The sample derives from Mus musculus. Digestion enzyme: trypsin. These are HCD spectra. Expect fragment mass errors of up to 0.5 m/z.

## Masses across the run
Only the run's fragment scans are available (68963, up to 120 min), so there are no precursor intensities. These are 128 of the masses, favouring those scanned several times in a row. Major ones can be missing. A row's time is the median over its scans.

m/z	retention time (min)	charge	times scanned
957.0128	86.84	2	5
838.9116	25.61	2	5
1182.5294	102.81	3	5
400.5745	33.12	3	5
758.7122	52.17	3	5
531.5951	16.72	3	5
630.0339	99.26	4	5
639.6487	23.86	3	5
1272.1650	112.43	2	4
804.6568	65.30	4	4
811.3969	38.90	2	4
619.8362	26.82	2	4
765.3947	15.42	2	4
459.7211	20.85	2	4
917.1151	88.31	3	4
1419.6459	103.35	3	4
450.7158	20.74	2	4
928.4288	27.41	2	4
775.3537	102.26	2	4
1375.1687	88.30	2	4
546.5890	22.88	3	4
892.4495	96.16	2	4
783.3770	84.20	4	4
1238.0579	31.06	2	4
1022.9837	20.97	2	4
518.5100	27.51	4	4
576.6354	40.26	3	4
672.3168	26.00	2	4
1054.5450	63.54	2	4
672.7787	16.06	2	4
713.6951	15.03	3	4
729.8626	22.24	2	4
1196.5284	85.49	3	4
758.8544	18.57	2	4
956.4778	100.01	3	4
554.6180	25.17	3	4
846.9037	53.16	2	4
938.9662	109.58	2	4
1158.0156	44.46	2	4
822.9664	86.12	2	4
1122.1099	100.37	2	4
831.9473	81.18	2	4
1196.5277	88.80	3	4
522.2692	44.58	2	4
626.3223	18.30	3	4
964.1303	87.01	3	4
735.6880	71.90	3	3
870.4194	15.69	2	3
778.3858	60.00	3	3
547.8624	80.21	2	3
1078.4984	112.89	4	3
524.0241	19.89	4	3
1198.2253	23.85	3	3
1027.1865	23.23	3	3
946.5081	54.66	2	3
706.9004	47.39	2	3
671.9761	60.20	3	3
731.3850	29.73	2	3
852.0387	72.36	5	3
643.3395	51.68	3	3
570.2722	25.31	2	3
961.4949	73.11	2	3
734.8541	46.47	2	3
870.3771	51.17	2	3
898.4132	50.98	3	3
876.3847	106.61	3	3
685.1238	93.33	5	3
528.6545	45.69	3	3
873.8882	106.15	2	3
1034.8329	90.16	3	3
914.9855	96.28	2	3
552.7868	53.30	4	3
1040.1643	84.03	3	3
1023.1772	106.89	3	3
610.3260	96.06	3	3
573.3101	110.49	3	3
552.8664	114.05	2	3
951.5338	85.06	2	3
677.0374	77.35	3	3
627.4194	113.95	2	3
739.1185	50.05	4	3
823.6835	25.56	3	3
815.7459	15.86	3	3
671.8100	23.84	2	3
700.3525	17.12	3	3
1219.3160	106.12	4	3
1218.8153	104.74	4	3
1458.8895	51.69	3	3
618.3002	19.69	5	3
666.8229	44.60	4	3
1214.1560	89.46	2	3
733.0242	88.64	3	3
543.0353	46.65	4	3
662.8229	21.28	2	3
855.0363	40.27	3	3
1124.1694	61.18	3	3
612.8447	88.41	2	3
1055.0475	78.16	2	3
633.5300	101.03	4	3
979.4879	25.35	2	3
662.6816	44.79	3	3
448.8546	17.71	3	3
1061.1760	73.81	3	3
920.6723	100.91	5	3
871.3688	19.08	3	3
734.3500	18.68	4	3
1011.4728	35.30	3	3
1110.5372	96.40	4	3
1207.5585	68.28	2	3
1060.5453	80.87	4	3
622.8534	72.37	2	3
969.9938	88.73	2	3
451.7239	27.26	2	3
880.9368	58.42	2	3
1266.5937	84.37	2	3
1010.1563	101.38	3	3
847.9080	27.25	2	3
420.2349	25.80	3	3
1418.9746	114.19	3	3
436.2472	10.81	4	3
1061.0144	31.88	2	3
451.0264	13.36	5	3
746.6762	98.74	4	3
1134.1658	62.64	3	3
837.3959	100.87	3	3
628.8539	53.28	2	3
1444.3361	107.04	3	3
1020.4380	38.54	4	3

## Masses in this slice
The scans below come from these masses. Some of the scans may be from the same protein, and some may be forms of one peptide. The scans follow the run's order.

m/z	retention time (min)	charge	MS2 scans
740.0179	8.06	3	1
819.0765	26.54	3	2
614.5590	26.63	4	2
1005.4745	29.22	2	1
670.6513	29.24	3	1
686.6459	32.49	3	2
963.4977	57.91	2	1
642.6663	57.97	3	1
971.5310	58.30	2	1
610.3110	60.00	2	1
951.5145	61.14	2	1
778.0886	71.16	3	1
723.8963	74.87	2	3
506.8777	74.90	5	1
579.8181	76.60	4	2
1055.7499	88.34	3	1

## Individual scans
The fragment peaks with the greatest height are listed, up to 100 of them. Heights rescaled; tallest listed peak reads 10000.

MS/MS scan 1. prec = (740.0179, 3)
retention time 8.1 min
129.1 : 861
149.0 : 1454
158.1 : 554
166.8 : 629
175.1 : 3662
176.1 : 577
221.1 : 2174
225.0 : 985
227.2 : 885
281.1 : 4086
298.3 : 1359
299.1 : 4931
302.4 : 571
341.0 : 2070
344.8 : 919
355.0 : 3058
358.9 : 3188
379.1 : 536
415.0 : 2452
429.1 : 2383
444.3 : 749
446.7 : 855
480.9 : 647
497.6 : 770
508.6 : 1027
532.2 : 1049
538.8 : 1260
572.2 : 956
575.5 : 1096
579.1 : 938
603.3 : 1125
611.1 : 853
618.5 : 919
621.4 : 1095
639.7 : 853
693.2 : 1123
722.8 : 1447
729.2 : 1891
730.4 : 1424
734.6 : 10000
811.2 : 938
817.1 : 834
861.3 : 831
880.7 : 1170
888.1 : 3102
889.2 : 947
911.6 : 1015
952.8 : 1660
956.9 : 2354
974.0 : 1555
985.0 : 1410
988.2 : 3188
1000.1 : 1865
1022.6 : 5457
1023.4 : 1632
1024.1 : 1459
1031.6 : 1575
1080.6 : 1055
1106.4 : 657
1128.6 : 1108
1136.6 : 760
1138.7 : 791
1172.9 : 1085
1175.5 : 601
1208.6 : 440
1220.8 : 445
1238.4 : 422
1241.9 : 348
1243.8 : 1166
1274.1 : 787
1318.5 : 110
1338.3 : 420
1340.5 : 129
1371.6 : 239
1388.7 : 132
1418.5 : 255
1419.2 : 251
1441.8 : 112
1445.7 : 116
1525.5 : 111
Match: SRAEQMASVQNAQRENAGDR
Probability: 99%
Protein: Tight junction protein 2 (Tjp2, Q9Z0U1)
Peak assignments:
1022.6 b19++
175.1 y1+
988.2 y18++
888.1 y16++
952.8 y17++
722.8 y13++
532.2 y5+
572.2 b5+
227.2 b2-NH3+
861.3 b8+
444.3 b4+
480.9 b9++

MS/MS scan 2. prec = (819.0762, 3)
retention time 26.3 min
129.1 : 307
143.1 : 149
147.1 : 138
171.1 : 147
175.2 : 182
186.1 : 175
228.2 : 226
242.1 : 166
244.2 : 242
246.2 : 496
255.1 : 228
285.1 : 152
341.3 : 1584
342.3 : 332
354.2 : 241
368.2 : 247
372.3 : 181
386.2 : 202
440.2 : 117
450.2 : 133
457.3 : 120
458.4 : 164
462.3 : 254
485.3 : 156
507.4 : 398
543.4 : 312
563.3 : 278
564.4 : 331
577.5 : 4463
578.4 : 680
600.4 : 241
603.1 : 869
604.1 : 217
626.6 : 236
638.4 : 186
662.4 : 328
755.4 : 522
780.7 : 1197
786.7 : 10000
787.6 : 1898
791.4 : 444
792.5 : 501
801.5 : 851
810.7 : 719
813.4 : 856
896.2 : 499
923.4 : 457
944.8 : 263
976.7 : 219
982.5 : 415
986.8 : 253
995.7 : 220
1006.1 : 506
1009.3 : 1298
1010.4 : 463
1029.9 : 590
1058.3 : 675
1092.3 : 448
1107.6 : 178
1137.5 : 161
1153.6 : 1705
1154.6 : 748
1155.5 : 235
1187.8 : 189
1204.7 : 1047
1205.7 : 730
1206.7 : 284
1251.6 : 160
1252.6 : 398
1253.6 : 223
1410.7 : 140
Match: AASRDQLRDAS[Phospho]PPPAFKPEPPK
Probability: 95%
Protein: Tight junction protein 2 (Tjp2, Q9Z0U1)
Peak assignments:
786.7 precursor-H3PO4+++
577.5 b11-H3PO4++
1153.6 b11-H3PO4+
341.3 y3+
1009.3 b19-H3PO4++
1204.7 y11+
603.1 y11++
813.4 precursor-H2O+++
1154.6 b11-H3PO4+ isotope
1205.7 y11+ isotope
896.2 b17-H3PO4++
507.4 b9++
129.1 y1-H2O+
986.8 y18-H3PO4++
368.2 b4-H2O+
244.2 y2+
386.2 b4+
1251.6 b11+

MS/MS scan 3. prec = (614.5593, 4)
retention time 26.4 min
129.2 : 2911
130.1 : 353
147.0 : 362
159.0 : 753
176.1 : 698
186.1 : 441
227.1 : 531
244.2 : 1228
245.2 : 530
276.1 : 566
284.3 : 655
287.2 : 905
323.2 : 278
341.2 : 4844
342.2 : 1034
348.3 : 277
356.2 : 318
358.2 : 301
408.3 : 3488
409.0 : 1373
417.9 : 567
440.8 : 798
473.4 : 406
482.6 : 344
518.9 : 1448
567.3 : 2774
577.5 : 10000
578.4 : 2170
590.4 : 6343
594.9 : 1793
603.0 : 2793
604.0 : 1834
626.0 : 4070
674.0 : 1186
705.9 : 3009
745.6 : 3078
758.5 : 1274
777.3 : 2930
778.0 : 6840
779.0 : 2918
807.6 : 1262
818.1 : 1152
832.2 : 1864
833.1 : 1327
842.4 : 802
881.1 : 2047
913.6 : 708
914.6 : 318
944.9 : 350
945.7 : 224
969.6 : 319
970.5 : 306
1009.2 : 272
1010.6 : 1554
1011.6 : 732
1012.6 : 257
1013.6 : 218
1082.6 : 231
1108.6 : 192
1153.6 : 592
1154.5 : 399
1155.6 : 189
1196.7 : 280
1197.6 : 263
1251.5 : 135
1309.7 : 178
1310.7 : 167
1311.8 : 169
The same neutral mass as scan 2, in a different charge state and at about the same time. The peaks in common include scan 2's b11+, y2+, y3+ and y11++.
Match: AASRDQLRDAS[Phospho]PPPAFKPEPPK
Probability: 60%
Alternatives: AAS[Phospho]RDQLRDASPPPAFKPEPPK [25%]
Protein: Tight junction protein 2 (Tjp2, Q9Z0U1), if the peptide is right
Peak assignments under the best match:
577.5 b11-H3PO4++
590.4 precursor-H3PO4++++
341.2 y3+
626.0 b12-H3PO4++
705.9 b19+++
129.2 y1-H2O+
603.0 y11++
567.3 y5+
881.1 b16++
832.2 b16-H3PO4++
1010.6 y9+
758.5 b15-H3PO4++
807.6 b15++
244.2 y2+
842.4 y7+
1011.6 y9+ isotope
913.6 y8+
284.3 y5++
1153.6 b11-H3PO4+
227.1 y2-NH3+
1154.5 b11-H3PO4+ isotope
147.0 y1+
914.6 y8+ isotope
358.2 a4+
323.2 y3-H2O+
348.3 y6++
1009.2 b19-H3PO4++
1251.5 b11+

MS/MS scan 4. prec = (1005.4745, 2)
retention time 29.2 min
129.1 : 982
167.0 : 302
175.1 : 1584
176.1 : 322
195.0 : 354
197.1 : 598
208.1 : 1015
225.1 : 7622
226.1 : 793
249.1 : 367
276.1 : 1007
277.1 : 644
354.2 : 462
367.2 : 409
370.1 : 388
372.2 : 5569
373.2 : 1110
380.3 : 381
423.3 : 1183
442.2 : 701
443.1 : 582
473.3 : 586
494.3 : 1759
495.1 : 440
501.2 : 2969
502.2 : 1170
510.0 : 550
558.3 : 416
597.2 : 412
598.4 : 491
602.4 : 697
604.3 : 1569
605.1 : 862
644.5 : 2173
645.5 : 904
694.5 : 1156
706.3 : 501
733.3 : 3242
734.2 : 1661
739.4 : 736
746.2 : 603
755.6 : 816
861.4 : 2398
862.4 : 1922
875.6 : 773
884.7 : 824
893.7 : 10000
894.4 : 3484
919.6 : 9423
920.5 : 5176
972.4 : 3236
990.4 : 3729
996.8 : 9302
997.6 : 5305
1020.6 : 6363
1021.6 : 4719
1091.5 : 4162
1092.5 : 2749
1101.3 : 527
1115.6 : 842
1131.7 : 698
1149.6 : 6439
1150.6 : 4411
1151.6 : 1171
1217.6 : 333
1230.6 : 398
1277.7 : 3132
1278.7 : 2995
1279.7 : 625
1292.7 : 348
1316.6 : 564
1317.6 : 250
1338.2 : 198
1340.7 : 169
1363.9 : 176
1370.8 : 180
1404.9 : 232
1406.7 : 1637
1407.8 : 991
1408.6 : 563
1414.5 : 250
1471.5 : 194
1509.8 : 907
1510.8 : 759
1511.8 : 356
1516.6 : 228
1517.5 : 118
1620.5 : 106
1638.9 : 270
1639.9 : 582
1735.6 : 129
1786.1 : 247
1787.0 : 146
Match: SHFECEKETPQSLAFTR
Probability: 99%
Protein: Tight junction protein 2 (Tjp2, Q9Z0U1)
Peak assignments:
893.7 y15++
919.6 y8+
996.8 precursor-H2O++
225.1 b2+
1149.6 y10+
1020.6 y9+
372.2 b3+
920.5 y8+ isotope
1021.6 y9+ isotope
1150.6 y10+ isotope
1091.5 b9+
990.4 b8+
733.3 b6+
972.4 b8-H2O+
1277.7 y11+
1278.7 y11+ isotope
501.2 b4+
1092.5 b9+ isotope
861.4 b7+
494.3 y4+
734.2 b6+ isotope
1406.7 y12+
175.1 y1+
604.3 b5+
423.3 y3+
502.2 b4+ isotope
694.5 y6+
373.2 b3+ isotope
208.1 b2-NH3+
276.1 y2+
1407.8 y12+ isotope
1509.8 y13+
884.7 y15-H2O++
755.6 y13++
1510.8 y13+ isotope
1131.7 y10-H2O+
197.1 a2+
473.3 a4+
1316.6 b11+
354.2 b3-H2O+
495.1 y4+ isotope
1638.9 y14+
1317.6 b11+ isotope
1516.6 b13+
1517.5 b13+ isotope

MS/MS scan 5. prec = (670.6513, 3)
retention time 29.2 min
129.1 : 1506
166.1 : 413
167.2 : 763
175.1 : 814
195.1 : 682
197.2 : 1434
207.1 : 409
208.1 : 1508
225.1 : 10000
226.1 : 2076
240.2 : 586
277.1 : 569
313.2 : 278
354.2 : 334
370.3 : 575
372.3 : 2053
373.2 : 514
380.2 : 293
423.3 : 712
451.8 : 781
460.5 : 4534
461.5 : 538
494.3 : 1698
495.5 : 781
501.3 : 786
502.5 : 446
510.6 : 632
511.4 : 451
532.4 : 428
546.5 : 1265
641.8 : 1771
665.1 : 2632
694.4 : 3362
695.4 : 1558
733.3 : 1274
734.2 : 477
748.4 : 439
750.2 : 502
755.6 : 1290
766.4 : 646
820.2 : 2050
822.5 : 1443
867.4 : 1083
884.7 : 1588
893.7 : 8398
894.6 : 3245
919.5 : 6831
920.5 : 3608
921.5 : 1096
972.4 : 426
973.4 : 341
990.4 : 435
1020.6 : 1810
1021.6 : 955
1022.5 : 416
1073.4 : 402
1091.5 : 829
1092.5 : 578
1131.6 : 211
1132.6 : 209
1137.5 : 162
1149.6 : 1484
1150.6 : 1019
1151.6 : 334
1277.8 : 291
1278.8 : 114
Same neutral mass as scan 4, at another charge and at about the same time. Shared peaks include that scan's y4+, y6+, y8+, y9+, y10+, y11+, y13++ and y15++.
Match: SHFECEKETPQSLAFTR
Probability: 99%
Protein: Tight junction protein 2 (Tjp2, Q9Z0U1)
Peak assignments:
225.1 b2+
893.7 y15++
919.5 y8+
460.5 y8++
920.5 y8+ isotope
694.4 y6+
372.3 b3+
820.2 y14++
1020.6 y9+
641.8 y16+++
494.3 y4+
695.4 y6+ isotope
208.1 b2-NH3+
1149.6 y10+
822.5 y7+
197.2 a2+
755.6 y13++
733.3 b6+
546.5 b9++
1150.6 y10+ isotope
1021.6 y9+ isotope
1091.5 b9+
175.1 y1+
501.3 b4+
423.3 y3+
1092.5 b9+ isotope
373.2 b3+ isotope
734.2 b6+ isotope
990.4 b8+
972.4 b8-H2O+
207.1 b2-H2O+
1073.4 b9-H2O+
354.2 b3-H2O+
1277.8 y11+
1131.6 y10-H2O+
1278.8 y11+ isotope

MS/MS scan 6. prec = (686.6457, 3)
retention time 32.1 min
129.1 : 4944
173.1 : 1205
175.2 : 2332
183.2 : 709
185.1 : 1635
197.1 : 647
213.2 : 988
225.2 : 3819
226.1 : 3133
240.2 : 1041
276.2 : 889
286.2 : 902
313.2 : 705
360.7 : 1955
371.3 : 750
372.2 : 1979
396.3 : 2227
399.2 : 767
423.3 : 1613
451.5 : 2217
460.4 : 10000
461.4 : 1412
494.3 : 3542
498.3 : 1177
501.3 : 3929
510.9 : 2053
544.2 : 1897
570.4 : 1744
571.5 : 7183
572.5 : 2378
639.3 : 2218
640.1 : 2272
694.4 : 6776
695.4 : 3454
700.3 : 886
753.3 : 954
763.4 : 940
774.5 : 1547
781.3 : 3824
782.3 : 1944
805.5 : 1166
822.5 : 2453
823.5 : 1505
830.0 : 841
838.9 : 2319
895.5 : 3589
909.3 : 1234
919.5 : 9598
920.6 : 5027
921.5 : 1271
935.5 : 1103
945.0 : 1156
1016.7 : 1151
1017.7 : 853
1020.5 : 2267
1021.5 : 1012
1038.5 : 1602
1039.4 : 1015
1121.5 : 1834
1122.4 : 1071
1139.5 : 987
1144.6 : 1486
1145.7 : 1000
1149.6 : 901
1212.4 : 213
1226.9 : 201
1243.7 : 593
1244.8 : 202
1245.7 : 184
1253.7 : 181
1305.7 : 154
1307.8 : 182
Relative to scan 4, the neutral mass is about 47.98 Da heavier. Shared peaks include that scan's b4+, y1+, y2+, y3+, y4+, y6+, y8+ and y10+. Shifted by that mass: that scan's b6+ to 781.3, b7+ to 909.3, b8+ to 1038.5, b9+ to 1139.5.
Match: SHFEC[Trioxidation]EKETPQSLAFTR
Probability: 85%
Protein: Tight junction protein 2 (Tjp2, Q9Z0U1)
Peak assignments:
460.4 y8++
919.5 y8+
694.4 y6+
920.6 y8+ isotope
501.3 b4+
781.3 b6+
225.2 b2+
494.3 y4+
695.4 y6+ isotope
822.5 y7+
175.2 y1+
1020.5 b8-H2O+ or y9+
639.3 y11++
510.9 y9++ or b8-H2O++
372.2 b3+
782.3 b6+ isotope
1121.5 b9-H2O+
570.4 b9++
423.3 y3+
1038.5 b8+
823.5 y7+ isotope
909.3 b7+
805.5 y7-NH3+
1122.4 b9-H2O+ isotope
1039.4 b8+ isotope
1139.5 b9+
753.3 a6+
763.4 b6-H2O+
1149.6 y10+
276.2 y2+
197.1 a2+

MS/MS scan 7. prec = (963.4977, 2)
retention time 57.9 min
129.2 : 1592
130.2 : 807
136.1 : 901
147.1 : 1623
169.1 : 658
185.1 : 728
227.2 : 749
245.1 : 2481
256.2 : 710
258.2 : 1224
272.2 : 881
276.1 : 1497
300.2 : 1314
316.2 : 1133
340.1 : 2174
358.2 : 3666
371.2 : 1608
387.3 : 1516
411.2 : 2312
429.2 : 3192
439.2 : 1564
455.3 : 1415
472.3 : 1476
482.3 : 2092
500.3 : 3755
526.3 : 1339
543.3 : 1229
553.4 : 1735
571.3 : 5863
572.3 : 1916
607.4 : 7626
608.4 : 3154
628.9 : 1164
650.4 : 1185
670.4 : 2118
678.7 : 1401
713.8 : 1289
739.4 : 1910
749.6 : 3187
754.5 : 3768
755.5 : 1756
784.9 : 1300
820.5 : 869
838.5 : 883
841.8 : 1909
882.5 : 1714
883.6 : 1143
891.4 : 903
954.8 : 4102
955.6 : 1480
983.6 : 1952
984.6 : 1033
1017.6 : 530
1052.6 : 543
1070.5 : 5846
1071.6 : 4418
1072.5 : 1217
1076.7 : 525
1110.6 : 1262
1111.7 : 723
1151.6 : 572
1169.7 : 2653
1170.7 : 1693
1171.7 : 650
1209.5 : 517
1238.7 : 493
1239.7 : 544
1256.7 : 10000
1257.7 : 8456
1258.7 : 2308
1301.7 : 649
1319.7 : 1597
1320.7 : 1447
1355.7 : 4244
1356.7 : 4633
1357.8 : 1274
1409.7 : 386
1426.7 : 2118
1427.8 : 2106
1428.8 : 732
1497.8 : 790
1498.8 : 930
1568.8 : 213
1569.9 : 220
Match: EDLAAAVSVSTKFPAYEK
Probability: 99%
Protein: Tight junction protein 2 (Tjp2, Q9Z0U1)
Peak assignments:
1256.7 y11+
1257.7 y11+ isotope
607.4 y5+
571.3 b6+
1070.5 y9+
1071.6 y9+ isotope
1355.7 y12+
954.8 precursor-H2O++
754.5 y6+
500.3 b5+
358.2 b3+
429.2 b4+
749.6 y14++
608.4 y5+ isotope
1169.7 y10+
245.1 b2+
411.2 b4-H2O+
340.1 b3-H2O+
670.4 b7+
1426.7 y13+
1427.8 y13+ isotope
482.3 b5-H2O+
983.6 y8+
572.3 b6+ isotope
739.4 b8-H2O+
841.8 y16++
755.5 y6+ isotope
553.4 b6-H2O+
882.5 y7+
1170.7 y10+ isotope
147.1 y1+
1319.7 b13+
129.2 y1-H2O+
439.2 y3+
276.1 y2+
472.3 a5+
1320.7 b13+ isotope
678.7 y12++
543.3 a6+
258.2 y2-H2O+
628.9 y11++
883.6 y7+ isotope
984.6 y8+ isotope
136.1 Y immonium
838.5 b9-H2O+
1497.8 y14+
227.2 b2-H2O+
1301.7 b13-H2O+
1151.6 y10-H2O+
1239.7 y11-NH3+
1052.6 y9-H2O+
1238.7 y11-H2O+
1409.7 y13-NH3+
1569.9 y15+ isotope
1568.8 y15+

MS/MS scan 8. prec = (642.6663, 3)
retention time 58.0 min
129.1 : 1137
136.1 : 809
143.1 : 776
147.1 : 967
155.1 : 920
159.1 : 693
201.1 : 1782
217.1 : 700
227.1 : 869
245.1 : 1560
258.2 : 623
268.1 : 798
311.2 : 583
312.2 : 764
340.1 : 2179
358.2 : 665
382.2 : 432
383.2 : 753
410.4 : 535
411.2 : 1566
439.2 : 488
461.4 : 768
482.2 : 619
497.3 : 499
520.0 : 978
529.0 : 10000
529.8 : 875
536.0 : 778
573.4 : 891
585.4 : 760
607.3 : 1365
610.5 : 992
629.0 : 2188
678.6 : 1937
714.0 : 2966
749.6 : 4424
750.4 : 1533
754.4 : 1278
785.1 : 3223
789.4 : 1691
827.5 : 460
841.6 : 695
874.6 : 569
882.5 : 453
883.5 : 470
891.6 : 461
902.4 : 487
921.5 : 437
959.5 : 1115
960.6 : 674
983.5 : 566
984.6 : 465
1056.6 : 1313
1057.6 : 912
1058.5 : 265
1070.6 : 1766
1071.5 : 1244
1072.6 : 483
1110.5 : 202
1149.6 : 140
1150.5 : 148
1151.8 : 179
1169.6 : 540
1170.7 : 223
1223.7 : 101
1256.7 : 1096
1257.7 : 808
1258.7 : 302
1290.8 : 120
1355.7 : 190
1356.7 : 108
The same neutral mass as scan 7, at another charge and at about the same time. The peaks in common include that scan's y9+, y10+, y11+, y11++, y12+, y12++, y14++ and y16++.
Match: EDLAAAVSVSTKFPAYEK
Probability: 99%
Protein: Tight junction protein 2 (Tjp2, Q9Z0U1)
Peak assignments:
749.6 y14++
785.1 y15++
714.0 y13++
629.0 y11++
340.1 b3-H2O+
678.6 y12++
1070.6 y9+
411.2 b4-H2O+
245.1 b2+
607.3 y5+
754.4 y6+
1071.5 y9+ isotope
129.1 y1-H2O+
1256.7 y11+
147.1 y1+
227.1 b2-H2O+
136.1 Y immonium
1257.7 y11+ isotope
536.0 y9++
585.4 y10++
217.1 a2+
841.6 y16++
358.2 b3+
258.2 y2-H2O+
482.2 b5-H2O+
983.5 y8+
1169.6 y10+
439.2 y3+
882.5 y7+
1170.7 y10+ isotope
1355.7 y12+
1356.7 y12+ isotope

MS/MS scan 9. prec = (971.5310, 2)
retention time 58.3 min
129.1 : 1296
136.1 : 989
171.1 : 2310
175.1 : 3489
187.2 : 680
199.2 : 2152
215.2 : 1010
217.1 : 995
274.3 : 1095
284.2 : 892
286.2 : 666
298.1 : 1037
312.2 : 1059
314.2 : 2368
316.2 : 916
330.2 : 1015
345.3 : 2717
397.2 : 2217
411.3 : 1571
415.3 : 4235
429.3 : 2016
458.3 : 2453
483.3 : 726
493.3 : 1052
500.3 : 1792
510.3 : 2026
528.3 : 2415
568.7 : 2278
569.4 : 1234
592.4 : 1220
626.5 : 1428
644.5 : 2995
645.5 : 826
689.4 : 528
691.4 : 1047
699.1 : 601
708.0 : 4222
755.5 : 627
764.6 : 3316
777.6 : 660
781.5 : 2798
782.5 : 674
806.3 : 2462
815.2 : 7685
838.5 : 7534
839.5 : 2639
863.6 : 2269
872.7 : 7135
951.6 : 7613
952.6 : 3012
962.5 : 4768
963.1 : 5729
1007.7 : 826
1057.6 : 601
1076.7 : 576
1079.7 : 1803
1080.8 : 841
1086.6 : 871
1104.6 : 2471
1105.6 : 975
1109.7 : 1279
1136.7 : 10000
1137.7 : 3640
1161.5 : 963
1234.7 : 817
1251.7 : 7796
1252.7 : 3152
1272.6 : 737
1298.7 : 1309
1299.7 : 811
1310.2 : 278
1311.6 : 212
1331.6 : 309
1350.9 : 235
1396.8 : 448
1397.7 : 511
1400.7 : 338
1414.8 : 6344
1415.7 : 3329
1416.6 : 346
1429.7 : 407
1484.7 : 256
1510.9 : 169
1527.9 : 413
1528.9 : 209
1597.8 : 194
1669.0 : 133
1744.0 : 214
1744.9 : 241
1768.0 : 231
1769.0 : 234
Match: VVDTLYDGKLGHWLAVR
Probability: 99%
Protein: Tight junction protein 2 (Tjp2, Q9Z0U1)
Peak assignments:
1136.7 y10+
1251.7 y11+
815.2 y14++
951.6 y8+
838.5 y7+
872.7 y15++
1414.8 y12+
962.5 precursor-H2O++
415.3 b4+
708.0 y12++
1137.7 y10+ isotope
175.1 y1+
1415.7 y12+ isotope
764.6 y13++
1252.7 y11+ isotope
952.6 y8+ isotope
644.5 y5+
781.5 y6+
345.3 y3+
839.5 y7+ isotope
1104.6 b10+
806.3 b7+
458.3 y4+
528.3 b5+
314.2 b3+
171.1 a2+
863.6 y15-H2O++ or b8+
397.2 b4-H2O+
199.2 b2+
510.3 b5-H2O+
1079.7 y9+
500.3 a5+
626.5 y11++ or y5-H2O+
1298.7 b12+
274.3 y2+
691.4 b6+
136.1 Y immonium
1105.6 b10+ isotope
1086.6 b10-H2O+
1080.8 y9+ isotope
645.5 y5+ isotope
1234.7 y11-NH3+
1299.7 b12+ isotope
782.5 y6+ isotope
286.2 a3+
755.5 y13-H2O++
699.1 y12-H2O++
1076.7 a10+
1397.7 y12-NH3+
1396.8 y12-H2O+
1527.9 y13+
1484.7 b13+
1744.9 y15+ isotope
1769.0 b16+ isotope
1768.0 b16+
1744.0 y15+
1528.9 y13+ isotope
1597.8 b14+
1510.9 y13-NH3+
1669.0 b15+

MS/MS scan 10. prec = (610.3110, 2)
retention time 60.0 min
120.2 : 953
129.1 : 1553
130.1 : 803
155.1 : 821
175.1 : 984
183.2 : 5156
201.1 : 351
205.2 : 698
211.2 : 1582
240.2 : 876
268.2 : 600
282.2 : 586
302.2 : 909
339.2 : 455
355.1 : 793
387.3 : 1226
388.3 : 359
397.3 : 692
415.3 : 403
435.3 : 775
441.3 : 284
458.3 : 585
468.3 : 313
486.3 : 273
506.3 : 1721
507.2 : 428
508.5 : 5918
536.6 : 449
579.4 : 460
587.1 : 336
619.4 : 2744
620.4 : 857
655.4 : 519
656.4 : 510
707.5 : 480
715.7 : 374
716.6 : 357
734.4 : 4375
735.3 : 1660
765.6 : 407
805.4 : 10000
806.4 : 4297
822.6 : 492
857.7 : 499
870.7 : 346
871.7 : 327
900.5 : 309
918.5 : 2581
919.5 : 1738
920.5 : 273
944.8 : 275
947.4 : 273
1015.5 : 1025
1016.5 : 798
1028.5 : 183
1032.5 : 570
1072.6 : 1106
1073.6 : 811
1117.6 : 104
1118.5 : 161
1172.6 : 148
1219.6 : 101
Match: FGPIADIAMER
Probability: 99%
Protein: Tight junction protein 2 (Tjp2, Q9Z0U1)
Peak assignments:
805.4 y7+
508.5 y9++
734.4 y6+
806.4 y7+ isotope
619.4 y5+
918.5 y8+
919.5 y8+ isotope
506.3 y4+
735.3 y6+ isotope
387.3 a4+
1072.6 y10+
1015.5 y9+
175.1 y1+
302.2 b3+
620.4 y5+ isotope
1073.6 y10+ isotope
1016.5 y9+ isotope
435.3 y3+
205.2 b2+
397.3 b4-H2O+
458.3 a5+
507.2 y4+ isotope
415.3 b4+
468.3 b5-H2O+
900.5 y8-H2O+
486.3 b5+

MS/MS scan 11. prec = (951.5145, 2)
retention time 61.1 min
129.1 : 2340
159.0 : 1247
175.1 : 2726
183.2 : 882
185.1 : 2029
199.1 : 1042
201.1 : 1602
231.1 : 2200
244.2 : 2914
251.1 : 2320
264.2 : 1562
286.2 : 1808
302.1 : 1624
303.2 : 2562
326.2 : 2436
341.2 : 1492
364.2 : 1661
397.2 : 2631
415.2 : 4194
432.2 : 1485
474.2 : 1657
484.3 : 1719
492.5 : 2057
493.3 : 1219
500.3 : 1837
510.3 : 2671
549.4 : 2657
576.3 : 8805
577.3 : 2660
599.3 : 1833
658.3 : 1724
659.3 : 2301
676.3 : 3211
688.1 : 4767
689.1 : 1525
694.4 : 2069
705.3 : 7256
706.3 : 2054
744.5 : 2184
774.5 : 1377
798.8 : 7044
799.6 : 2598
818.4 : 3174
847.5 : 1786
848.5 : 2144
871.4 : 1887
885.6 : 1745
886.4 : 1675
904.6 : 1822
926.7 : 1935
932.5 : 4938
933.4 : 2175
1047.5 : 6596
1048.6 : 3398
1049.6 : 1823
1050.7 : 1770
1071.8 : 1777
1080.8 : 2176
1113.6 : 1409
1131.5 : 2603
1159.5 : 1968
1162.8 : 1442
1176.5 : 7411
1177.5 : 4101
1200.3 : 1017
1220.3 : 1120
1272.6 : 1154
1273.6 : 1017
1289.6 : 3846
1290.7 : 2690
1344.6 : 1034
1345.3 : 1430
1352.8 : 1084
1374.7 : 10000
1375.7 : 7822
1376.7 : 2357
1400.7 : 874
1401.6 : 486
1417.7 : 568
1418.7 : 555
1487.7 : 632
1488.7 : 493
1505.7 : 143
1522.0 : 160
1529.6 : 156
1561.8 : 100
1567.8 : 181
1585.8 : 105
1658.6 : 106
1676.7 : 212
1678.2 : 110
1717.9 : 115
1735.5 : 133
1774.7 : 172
Match: LATELPDLFQTAKTEPK
Probability: 99%
Protein: Tight junction protein 2 (Tjp2, Q9Z0U1)
Peak assignments:
1374.7 y12+
1375.7 y12+ isotope
688.1 y12++
415.2 b4+
244.2 y2+
510.3 b5-H2O+
397.2 b4-H2O+
129.1 y1-H2O+
744.5 y13++
185.1 b2+
500.3 a5+
286.2 b3+
474.2 y4+
1162.8 y10+
774.5 y7+
1487.7 y13+
1488.7 y13+ isotope
1717.9 y15+

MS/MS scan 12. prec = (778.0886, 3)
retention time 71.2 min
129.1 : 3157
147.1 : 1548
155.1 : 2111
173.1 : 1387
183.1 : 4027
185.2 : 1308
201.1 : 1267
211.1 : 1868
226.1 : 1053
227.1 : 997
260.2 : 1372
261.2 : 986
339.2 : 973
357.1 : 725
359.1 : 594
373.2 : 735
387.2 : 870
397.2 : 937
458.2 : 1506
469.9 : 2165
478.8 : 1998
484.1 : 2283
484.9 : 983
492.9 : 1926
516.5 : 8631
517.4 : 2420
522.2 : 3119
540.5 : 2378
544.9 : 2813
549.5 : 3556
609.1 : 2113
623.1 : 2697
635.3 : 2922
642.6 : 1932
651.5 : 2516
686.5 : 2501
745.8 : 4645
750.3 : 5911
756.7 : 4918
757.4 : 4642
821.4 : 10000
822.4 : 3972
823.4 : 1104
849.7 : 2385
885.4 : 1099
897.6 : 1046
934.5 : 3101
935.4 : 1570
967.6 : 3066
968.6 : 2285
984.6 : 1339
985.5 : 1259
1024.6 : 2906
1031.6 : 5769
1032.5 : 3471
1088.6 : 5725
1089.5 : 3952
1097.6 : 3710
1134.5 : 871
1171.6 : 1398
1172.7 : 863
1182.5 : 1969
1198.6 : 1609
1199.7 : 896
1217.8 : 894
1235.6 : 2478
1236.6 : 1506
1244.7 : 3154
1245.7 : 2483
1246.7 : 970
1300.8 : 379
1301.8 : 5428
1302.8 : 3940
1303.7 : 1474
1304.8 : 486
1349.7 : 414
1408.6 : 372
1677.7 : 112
Match: EAGFKRPVVLFGPIADIAM[Oxidation]ER
Probability: 99%
Protein: Tight junction protein 2 (Tjp2, Q9Z0U1)
Peak assignments:
821.4 y7+
516.5 y9++
750.3 y6+
1031.6 y9+
1088.6 y10+
1301.8 b12+
756.7 b14++
183.1 b2-H2O+
1089.5 y10+ isotope
1302.8 b12+ isotope
1097.6 b10+
549.5 b10++
1032.5 y9+ isotope
1244.7 b11+
522.2 y4+
934.5 y8+
967.6 b9-NH3+
635.3 y5+
544.9 y10++
623.1 b11++
651.5 b12++
1245.7 b11+ isotope
1235.6 y11+
849.7 b16++
540.5 b10-H2O++
968.6 b9-NH3+ isotope
642.6 b12-H2O++
492.9 b9++
935.4 y8+ isotope
1236.6 y11+ isotope
173.1 a2+
984.6 b9+
201.1 b2+
885.4 b8+
226.1 y3++
387.2 b4-H2O+

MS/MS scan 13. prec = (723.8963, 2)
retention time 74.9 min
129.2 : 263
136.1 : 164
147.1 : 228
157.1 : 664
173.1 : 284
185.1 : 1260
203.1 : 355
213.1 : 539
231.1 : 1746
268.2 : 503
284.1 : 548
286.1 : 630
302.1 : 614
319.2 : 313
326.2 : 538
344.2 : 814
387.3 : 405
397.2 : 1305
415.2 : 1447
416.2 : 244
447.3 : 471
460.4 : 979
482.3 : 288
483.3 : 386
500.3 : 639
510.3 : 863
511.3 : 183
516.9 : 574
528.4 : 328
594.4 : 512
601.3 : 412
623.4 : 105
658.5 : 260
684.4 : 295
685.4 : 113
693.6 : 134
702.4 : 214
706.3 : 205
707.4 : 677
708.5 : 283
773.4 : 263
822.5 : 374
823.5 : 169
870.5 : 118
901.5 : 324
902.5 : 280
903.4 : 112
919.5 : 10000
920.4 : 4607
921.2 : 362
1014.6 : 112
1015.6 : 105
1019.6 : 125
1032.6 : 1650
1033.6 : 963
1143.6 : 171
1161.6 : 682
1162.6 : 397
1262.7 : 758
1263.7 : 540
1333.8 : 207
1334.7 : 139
Compared with scan 11, this peptide measures about 455.24 Da lighter. Shared peaks include scan 11's b2+, b3+ and b4+. Moved by the same mass, divided by the ion's charge: scan 11's y7+ to 319.2 (y3+ here), y10+ to 707.4 (y6+ here), y12+ to 919.5 (y8+ here), y12++ to 460.4 (y8++ here), y13+ to 1032.6 (y9+ here).
Match: LATELPDLFQTAK
Probability: 99%
Protein: Tight junction protein 2 (Tjp2, Q9Z0U1)
Peak assignments:
919.5 y8+
920.4 y8+ isotope
1032.6 y9+
415.2 b4+
397.2 b4-H2O+
185.1 b2+
460.4 y8++
1033.6 y9+ isotope
510.3 b5-H2O+
1262.7 y11+
1161.6 y10+
707.4 y6+
157.1 a2+
500.3 a5+
286.1 b3+
302.1 y3-NH3+
516.9 y9++
1263.7 y11+ isotope
594.4 y5+
268.2 b3-H2O+
447.3 y4+
387.3 a4+
1162.6 y10+ isotope
822.5 y7+
528.4 b5+
901.5 y8-H2O+
319.2 y3+
708.5 y6+ isotope
129.2 y1-H2O+
416.2 b4+ isotope
147.1 y1+
1333.8 y12+
1143.6 y10-H2O+
823.5 y7+ isotope
1334.7 y12+ isotope
1014.6 y9-H2O+

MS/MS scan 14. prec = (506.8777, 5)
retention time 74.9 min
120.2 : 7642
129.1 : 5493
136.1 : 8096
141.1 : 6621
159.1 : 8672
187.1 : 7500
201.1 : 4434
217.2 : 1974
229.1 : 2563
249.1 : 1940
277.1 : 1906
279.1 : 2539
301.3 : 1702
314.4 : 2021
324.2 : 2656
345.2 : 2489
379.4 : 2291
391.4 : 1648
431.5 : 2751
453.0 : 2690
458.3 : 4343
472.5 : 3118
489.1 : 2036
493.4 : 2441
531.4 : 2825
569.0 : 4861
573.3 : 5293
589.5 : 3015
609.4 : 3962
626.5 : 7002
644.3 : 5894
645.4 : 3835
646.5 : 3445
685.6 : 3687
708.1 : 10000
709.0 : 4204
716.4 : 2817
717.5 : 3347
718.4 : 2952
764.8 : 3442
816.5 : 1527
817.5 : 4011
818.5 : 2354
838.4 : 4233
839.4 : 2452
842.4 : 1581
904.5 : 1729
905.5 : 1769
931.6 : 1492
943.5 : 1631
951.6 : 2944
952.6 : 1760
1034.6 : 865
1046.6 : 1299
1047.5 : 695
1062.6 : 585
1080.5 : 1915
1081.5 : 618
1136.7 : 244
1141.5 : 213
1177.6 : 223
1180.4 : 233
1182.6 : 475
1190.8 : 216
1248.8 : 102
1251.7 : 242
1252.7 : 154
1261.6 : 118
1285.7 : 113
Compared with scan 9, the neutral mass is about 588.30 Da heavier. Shared peaks include scan 9's y4+, y5+, y7+, y8+, y10+, y11+, y12++ and y13++.
Match: GEVFRVVDTLYDGKLGHWLAVR
Probability: 99%
Protein: Tight junction protein 2 (Tjp2, Q9Z0U1)
Peak assignments:
708.1 y12++
159.1 W immonium
136.1 Y immonium
120.2 F immonium
187.1 b2+
626.5 y11++
644.3 y5+
569.0 y10++
458.3 y4+
838.4 y7+
764.8 y13++
717.5 b13-H2O++
472.5 y12+++
589.5 b5+
951.6 y8+
345.2 y3+
839.4 y7+ isotope
217.2 b4++
952.6 y8+ isotope
391.4 y6++
1062.6 y9-NH3+
1136.7 y10+
1251.7 y11+
1252.7 y11+ isotope

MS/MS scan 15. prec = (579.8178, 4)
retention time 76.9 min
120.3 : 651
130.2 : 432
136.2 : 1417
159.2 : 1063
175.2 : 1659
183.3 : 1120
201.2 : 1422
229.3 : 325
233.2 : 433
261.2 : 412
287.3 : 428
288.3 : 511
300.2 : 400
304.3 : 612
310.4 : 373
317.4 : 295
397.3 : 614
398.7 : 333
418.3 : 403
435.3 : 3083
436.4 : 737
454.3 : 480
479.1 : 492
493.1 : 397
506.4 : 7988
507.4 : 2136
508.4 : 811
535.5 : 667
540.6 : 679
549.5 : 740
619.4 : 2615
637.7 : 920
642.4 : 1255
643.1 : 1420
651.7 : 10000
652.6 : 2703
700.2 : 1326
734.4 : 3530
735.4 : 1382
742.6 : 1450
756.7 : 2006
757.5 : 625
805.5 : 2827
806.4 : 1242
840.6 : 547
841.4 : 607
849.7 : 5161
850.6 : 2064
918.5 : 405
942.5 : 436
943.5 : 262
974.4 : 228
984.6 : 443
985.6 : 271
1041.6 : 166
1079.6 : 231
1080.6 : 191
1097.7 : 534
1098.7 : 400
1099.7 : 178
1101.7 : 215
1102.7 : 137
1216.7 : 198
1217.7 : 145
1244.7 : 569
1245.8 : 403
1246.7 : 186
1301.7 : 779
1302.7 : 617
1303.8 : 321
Against scan 12, this peptide measures about 16.00 Da lighter. Recurring here: scan 12's b9+, b10+, b10++, b11+, b12+, b12++, b14++ and b16++. Moved by the same mass: that scan's y4+ to 506.4, y5+ to 619.4, y6+ to 734.4, y7+ to 805.5, y8+ to 918.5.
Match: EAGFKRPVVLFGPIADIAMER
Probability: 99%
Protein: Tight junction protein 2 (Tjp2, Q9Z0U1)
Peak assignments:
651.7 b12++
506.4 y4+
849.7 b16++
734.4 y6+
435.3 y3+
805.5 y7+
619.4 y5+
507.4 y4+ isotope
756.7 b14++
175.2 y1+
201.2 b2+
735.4 y6+ isotope
700.2 b13++
642.4 b12-H2O++
806.4 y7+ isotope
1301.7 b12+
549.5 b10++
436.4 y3+ isotope
540.6 b10-H2O++
120.3 F immonium
1302.7 b12+ isotope
304.3 y2+
1244.7 b11+
840.6 b16-H2O++
1097.7 b10+
984.6 b9+
287.3 y2-NH3+
918.5 y8+
418.3 y3-NH3+
1245.8 b11+ isotope
1098.7 b10+ isotope
310.4 y5++
985.6 b9+ isotope

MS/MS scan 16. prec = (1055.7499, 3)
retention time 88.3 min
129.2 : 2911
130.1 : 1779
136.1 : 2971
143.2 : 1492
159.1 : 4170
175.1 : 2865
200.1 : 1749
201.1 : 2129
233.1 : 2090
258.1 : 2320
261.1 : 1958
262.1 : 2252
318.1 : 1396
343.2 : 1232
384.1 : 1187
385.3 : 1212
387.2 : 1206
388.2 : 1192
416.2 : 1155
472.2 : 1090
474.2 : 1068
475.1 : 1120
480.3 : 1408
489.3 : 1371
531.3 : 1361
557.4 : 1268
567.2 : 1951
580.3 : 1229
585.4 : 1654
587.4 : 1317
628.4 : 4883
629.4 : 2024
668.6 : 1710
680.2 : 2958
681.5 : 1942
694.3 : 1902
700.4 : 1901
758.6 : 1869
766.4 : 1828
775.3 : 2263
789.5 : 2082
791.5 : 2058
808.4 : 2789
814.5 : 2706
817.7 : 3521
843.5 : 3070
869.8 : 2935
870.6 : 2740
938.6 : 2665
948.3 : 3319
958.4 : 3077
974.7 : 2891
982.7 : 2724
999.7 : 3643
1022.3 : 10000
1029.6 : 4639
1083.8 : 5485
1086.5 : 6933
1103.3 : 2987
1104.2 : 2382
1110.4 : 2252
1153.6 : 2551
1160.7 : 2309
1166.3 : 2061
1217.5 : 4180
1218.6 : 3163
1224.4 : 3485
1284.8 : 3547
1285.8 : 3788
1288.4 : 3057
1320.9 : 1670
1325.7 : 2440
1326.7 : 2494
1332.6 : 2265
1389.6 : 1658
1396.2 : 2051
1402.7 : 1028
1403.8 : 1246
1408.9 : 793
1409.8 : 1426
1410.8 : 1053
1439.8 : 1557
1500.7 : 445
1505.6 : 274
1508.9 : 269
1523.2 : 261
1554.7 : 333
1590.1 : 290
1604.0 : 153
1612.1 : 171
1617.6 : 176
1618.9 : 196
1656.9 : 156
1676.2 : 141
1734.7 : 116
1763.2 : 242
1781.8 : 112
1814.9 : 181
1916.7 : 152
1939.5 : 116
Match: MEGM[Oxidation]DDDAEDRMSYLTAMGADYLSCDSR with an M+1 precursor
Probability: 70%
Alternatives: MEGMDDDAEDRM[Oxidation]SYLTAMGADYLSCDSR with an M+1 precursor [25%]
Protein: Tight junction protein 2 (Tjp2, Q9Z0U1)
Peak assignments under the best match:
1086.5 y10+
1029.6 y9+
1217.5 y11+
1218.6 y11+ isotope
958.4 y8+
843.5 y7+
1288.4 y12+
136.1 Y immonium
680.2 y6+
974.7 b17++
175.1 y1+
262.1 y2+
233.1 a2+ or b4++
261.1 b2+
567.2 y5+
1389.6 y13+
480.3 y4+
318.1 b3+
580.3 b5+
1508.9 y27-NH3++

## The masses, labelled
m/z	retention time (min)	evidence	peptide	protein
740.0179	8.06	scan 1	SRAEQMASVQNAQRENAGDR	Tjp2
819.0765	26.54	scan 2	AASRDQLRDAS[Phospho]PPPAFKPEPPK	Tjp2
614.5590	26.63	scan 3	AASRDQLRDAS[Phospho]PPPAFKPEPPK (uncertain)	Tjp2, if the peptide is right
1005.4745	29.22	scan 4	SHFECEKETPQSLAFTR	Tjp2
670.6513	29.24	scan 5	SHFECEKETPQSLAFTR	Tjp2
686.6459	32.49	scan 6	SHFEC[Trioxidation]EKETPQSLAFTR	Tjp2
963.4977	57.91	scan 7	EDLAAAVSVSTKFPAYEK	Tjp2
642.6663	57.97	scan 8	EDLAAAVSVSTKFPAYEK	Tjp2
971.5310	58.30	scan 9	VVDTLYDGKLGHWLAVR	Tjp2
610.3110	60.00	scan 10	FGPIADIAMER	Tjp2
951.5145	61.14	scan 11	LATELPDLFQTAKTEPK	Tjp2
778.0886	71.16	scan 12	EAGFKRPVVLFGPIADIAM[Oxidation]ER	Tjp2
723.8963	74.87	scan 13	LATELPDLFQTAK	Tjp2
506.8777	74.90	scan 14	GEVFRVVDTLYDGKLGHWLAVR	Tjp2
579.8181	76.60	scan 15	EAGFKRPVVLFGPIADIAMER	Tjp2
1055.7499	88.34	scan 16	MEGM[Oxidation]DDDAEDRMSYLTAMGADYLSCDSR with an M+1 precursor (site uncertain)	Tjp2

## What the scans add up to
- Scans 1, 2, 4, 5, 6, 7, 8, 9, 10, 11, 12, 13, 14, 15 and 16: 11 peptides of Tight junction protein 2 (Tjp2, Q9Z0U1). These scans cover residues 591-629, 643-662, 686-703, 708-745, 872-899 and 958-979 of its 1167 residues. Scan 3 may belong here too.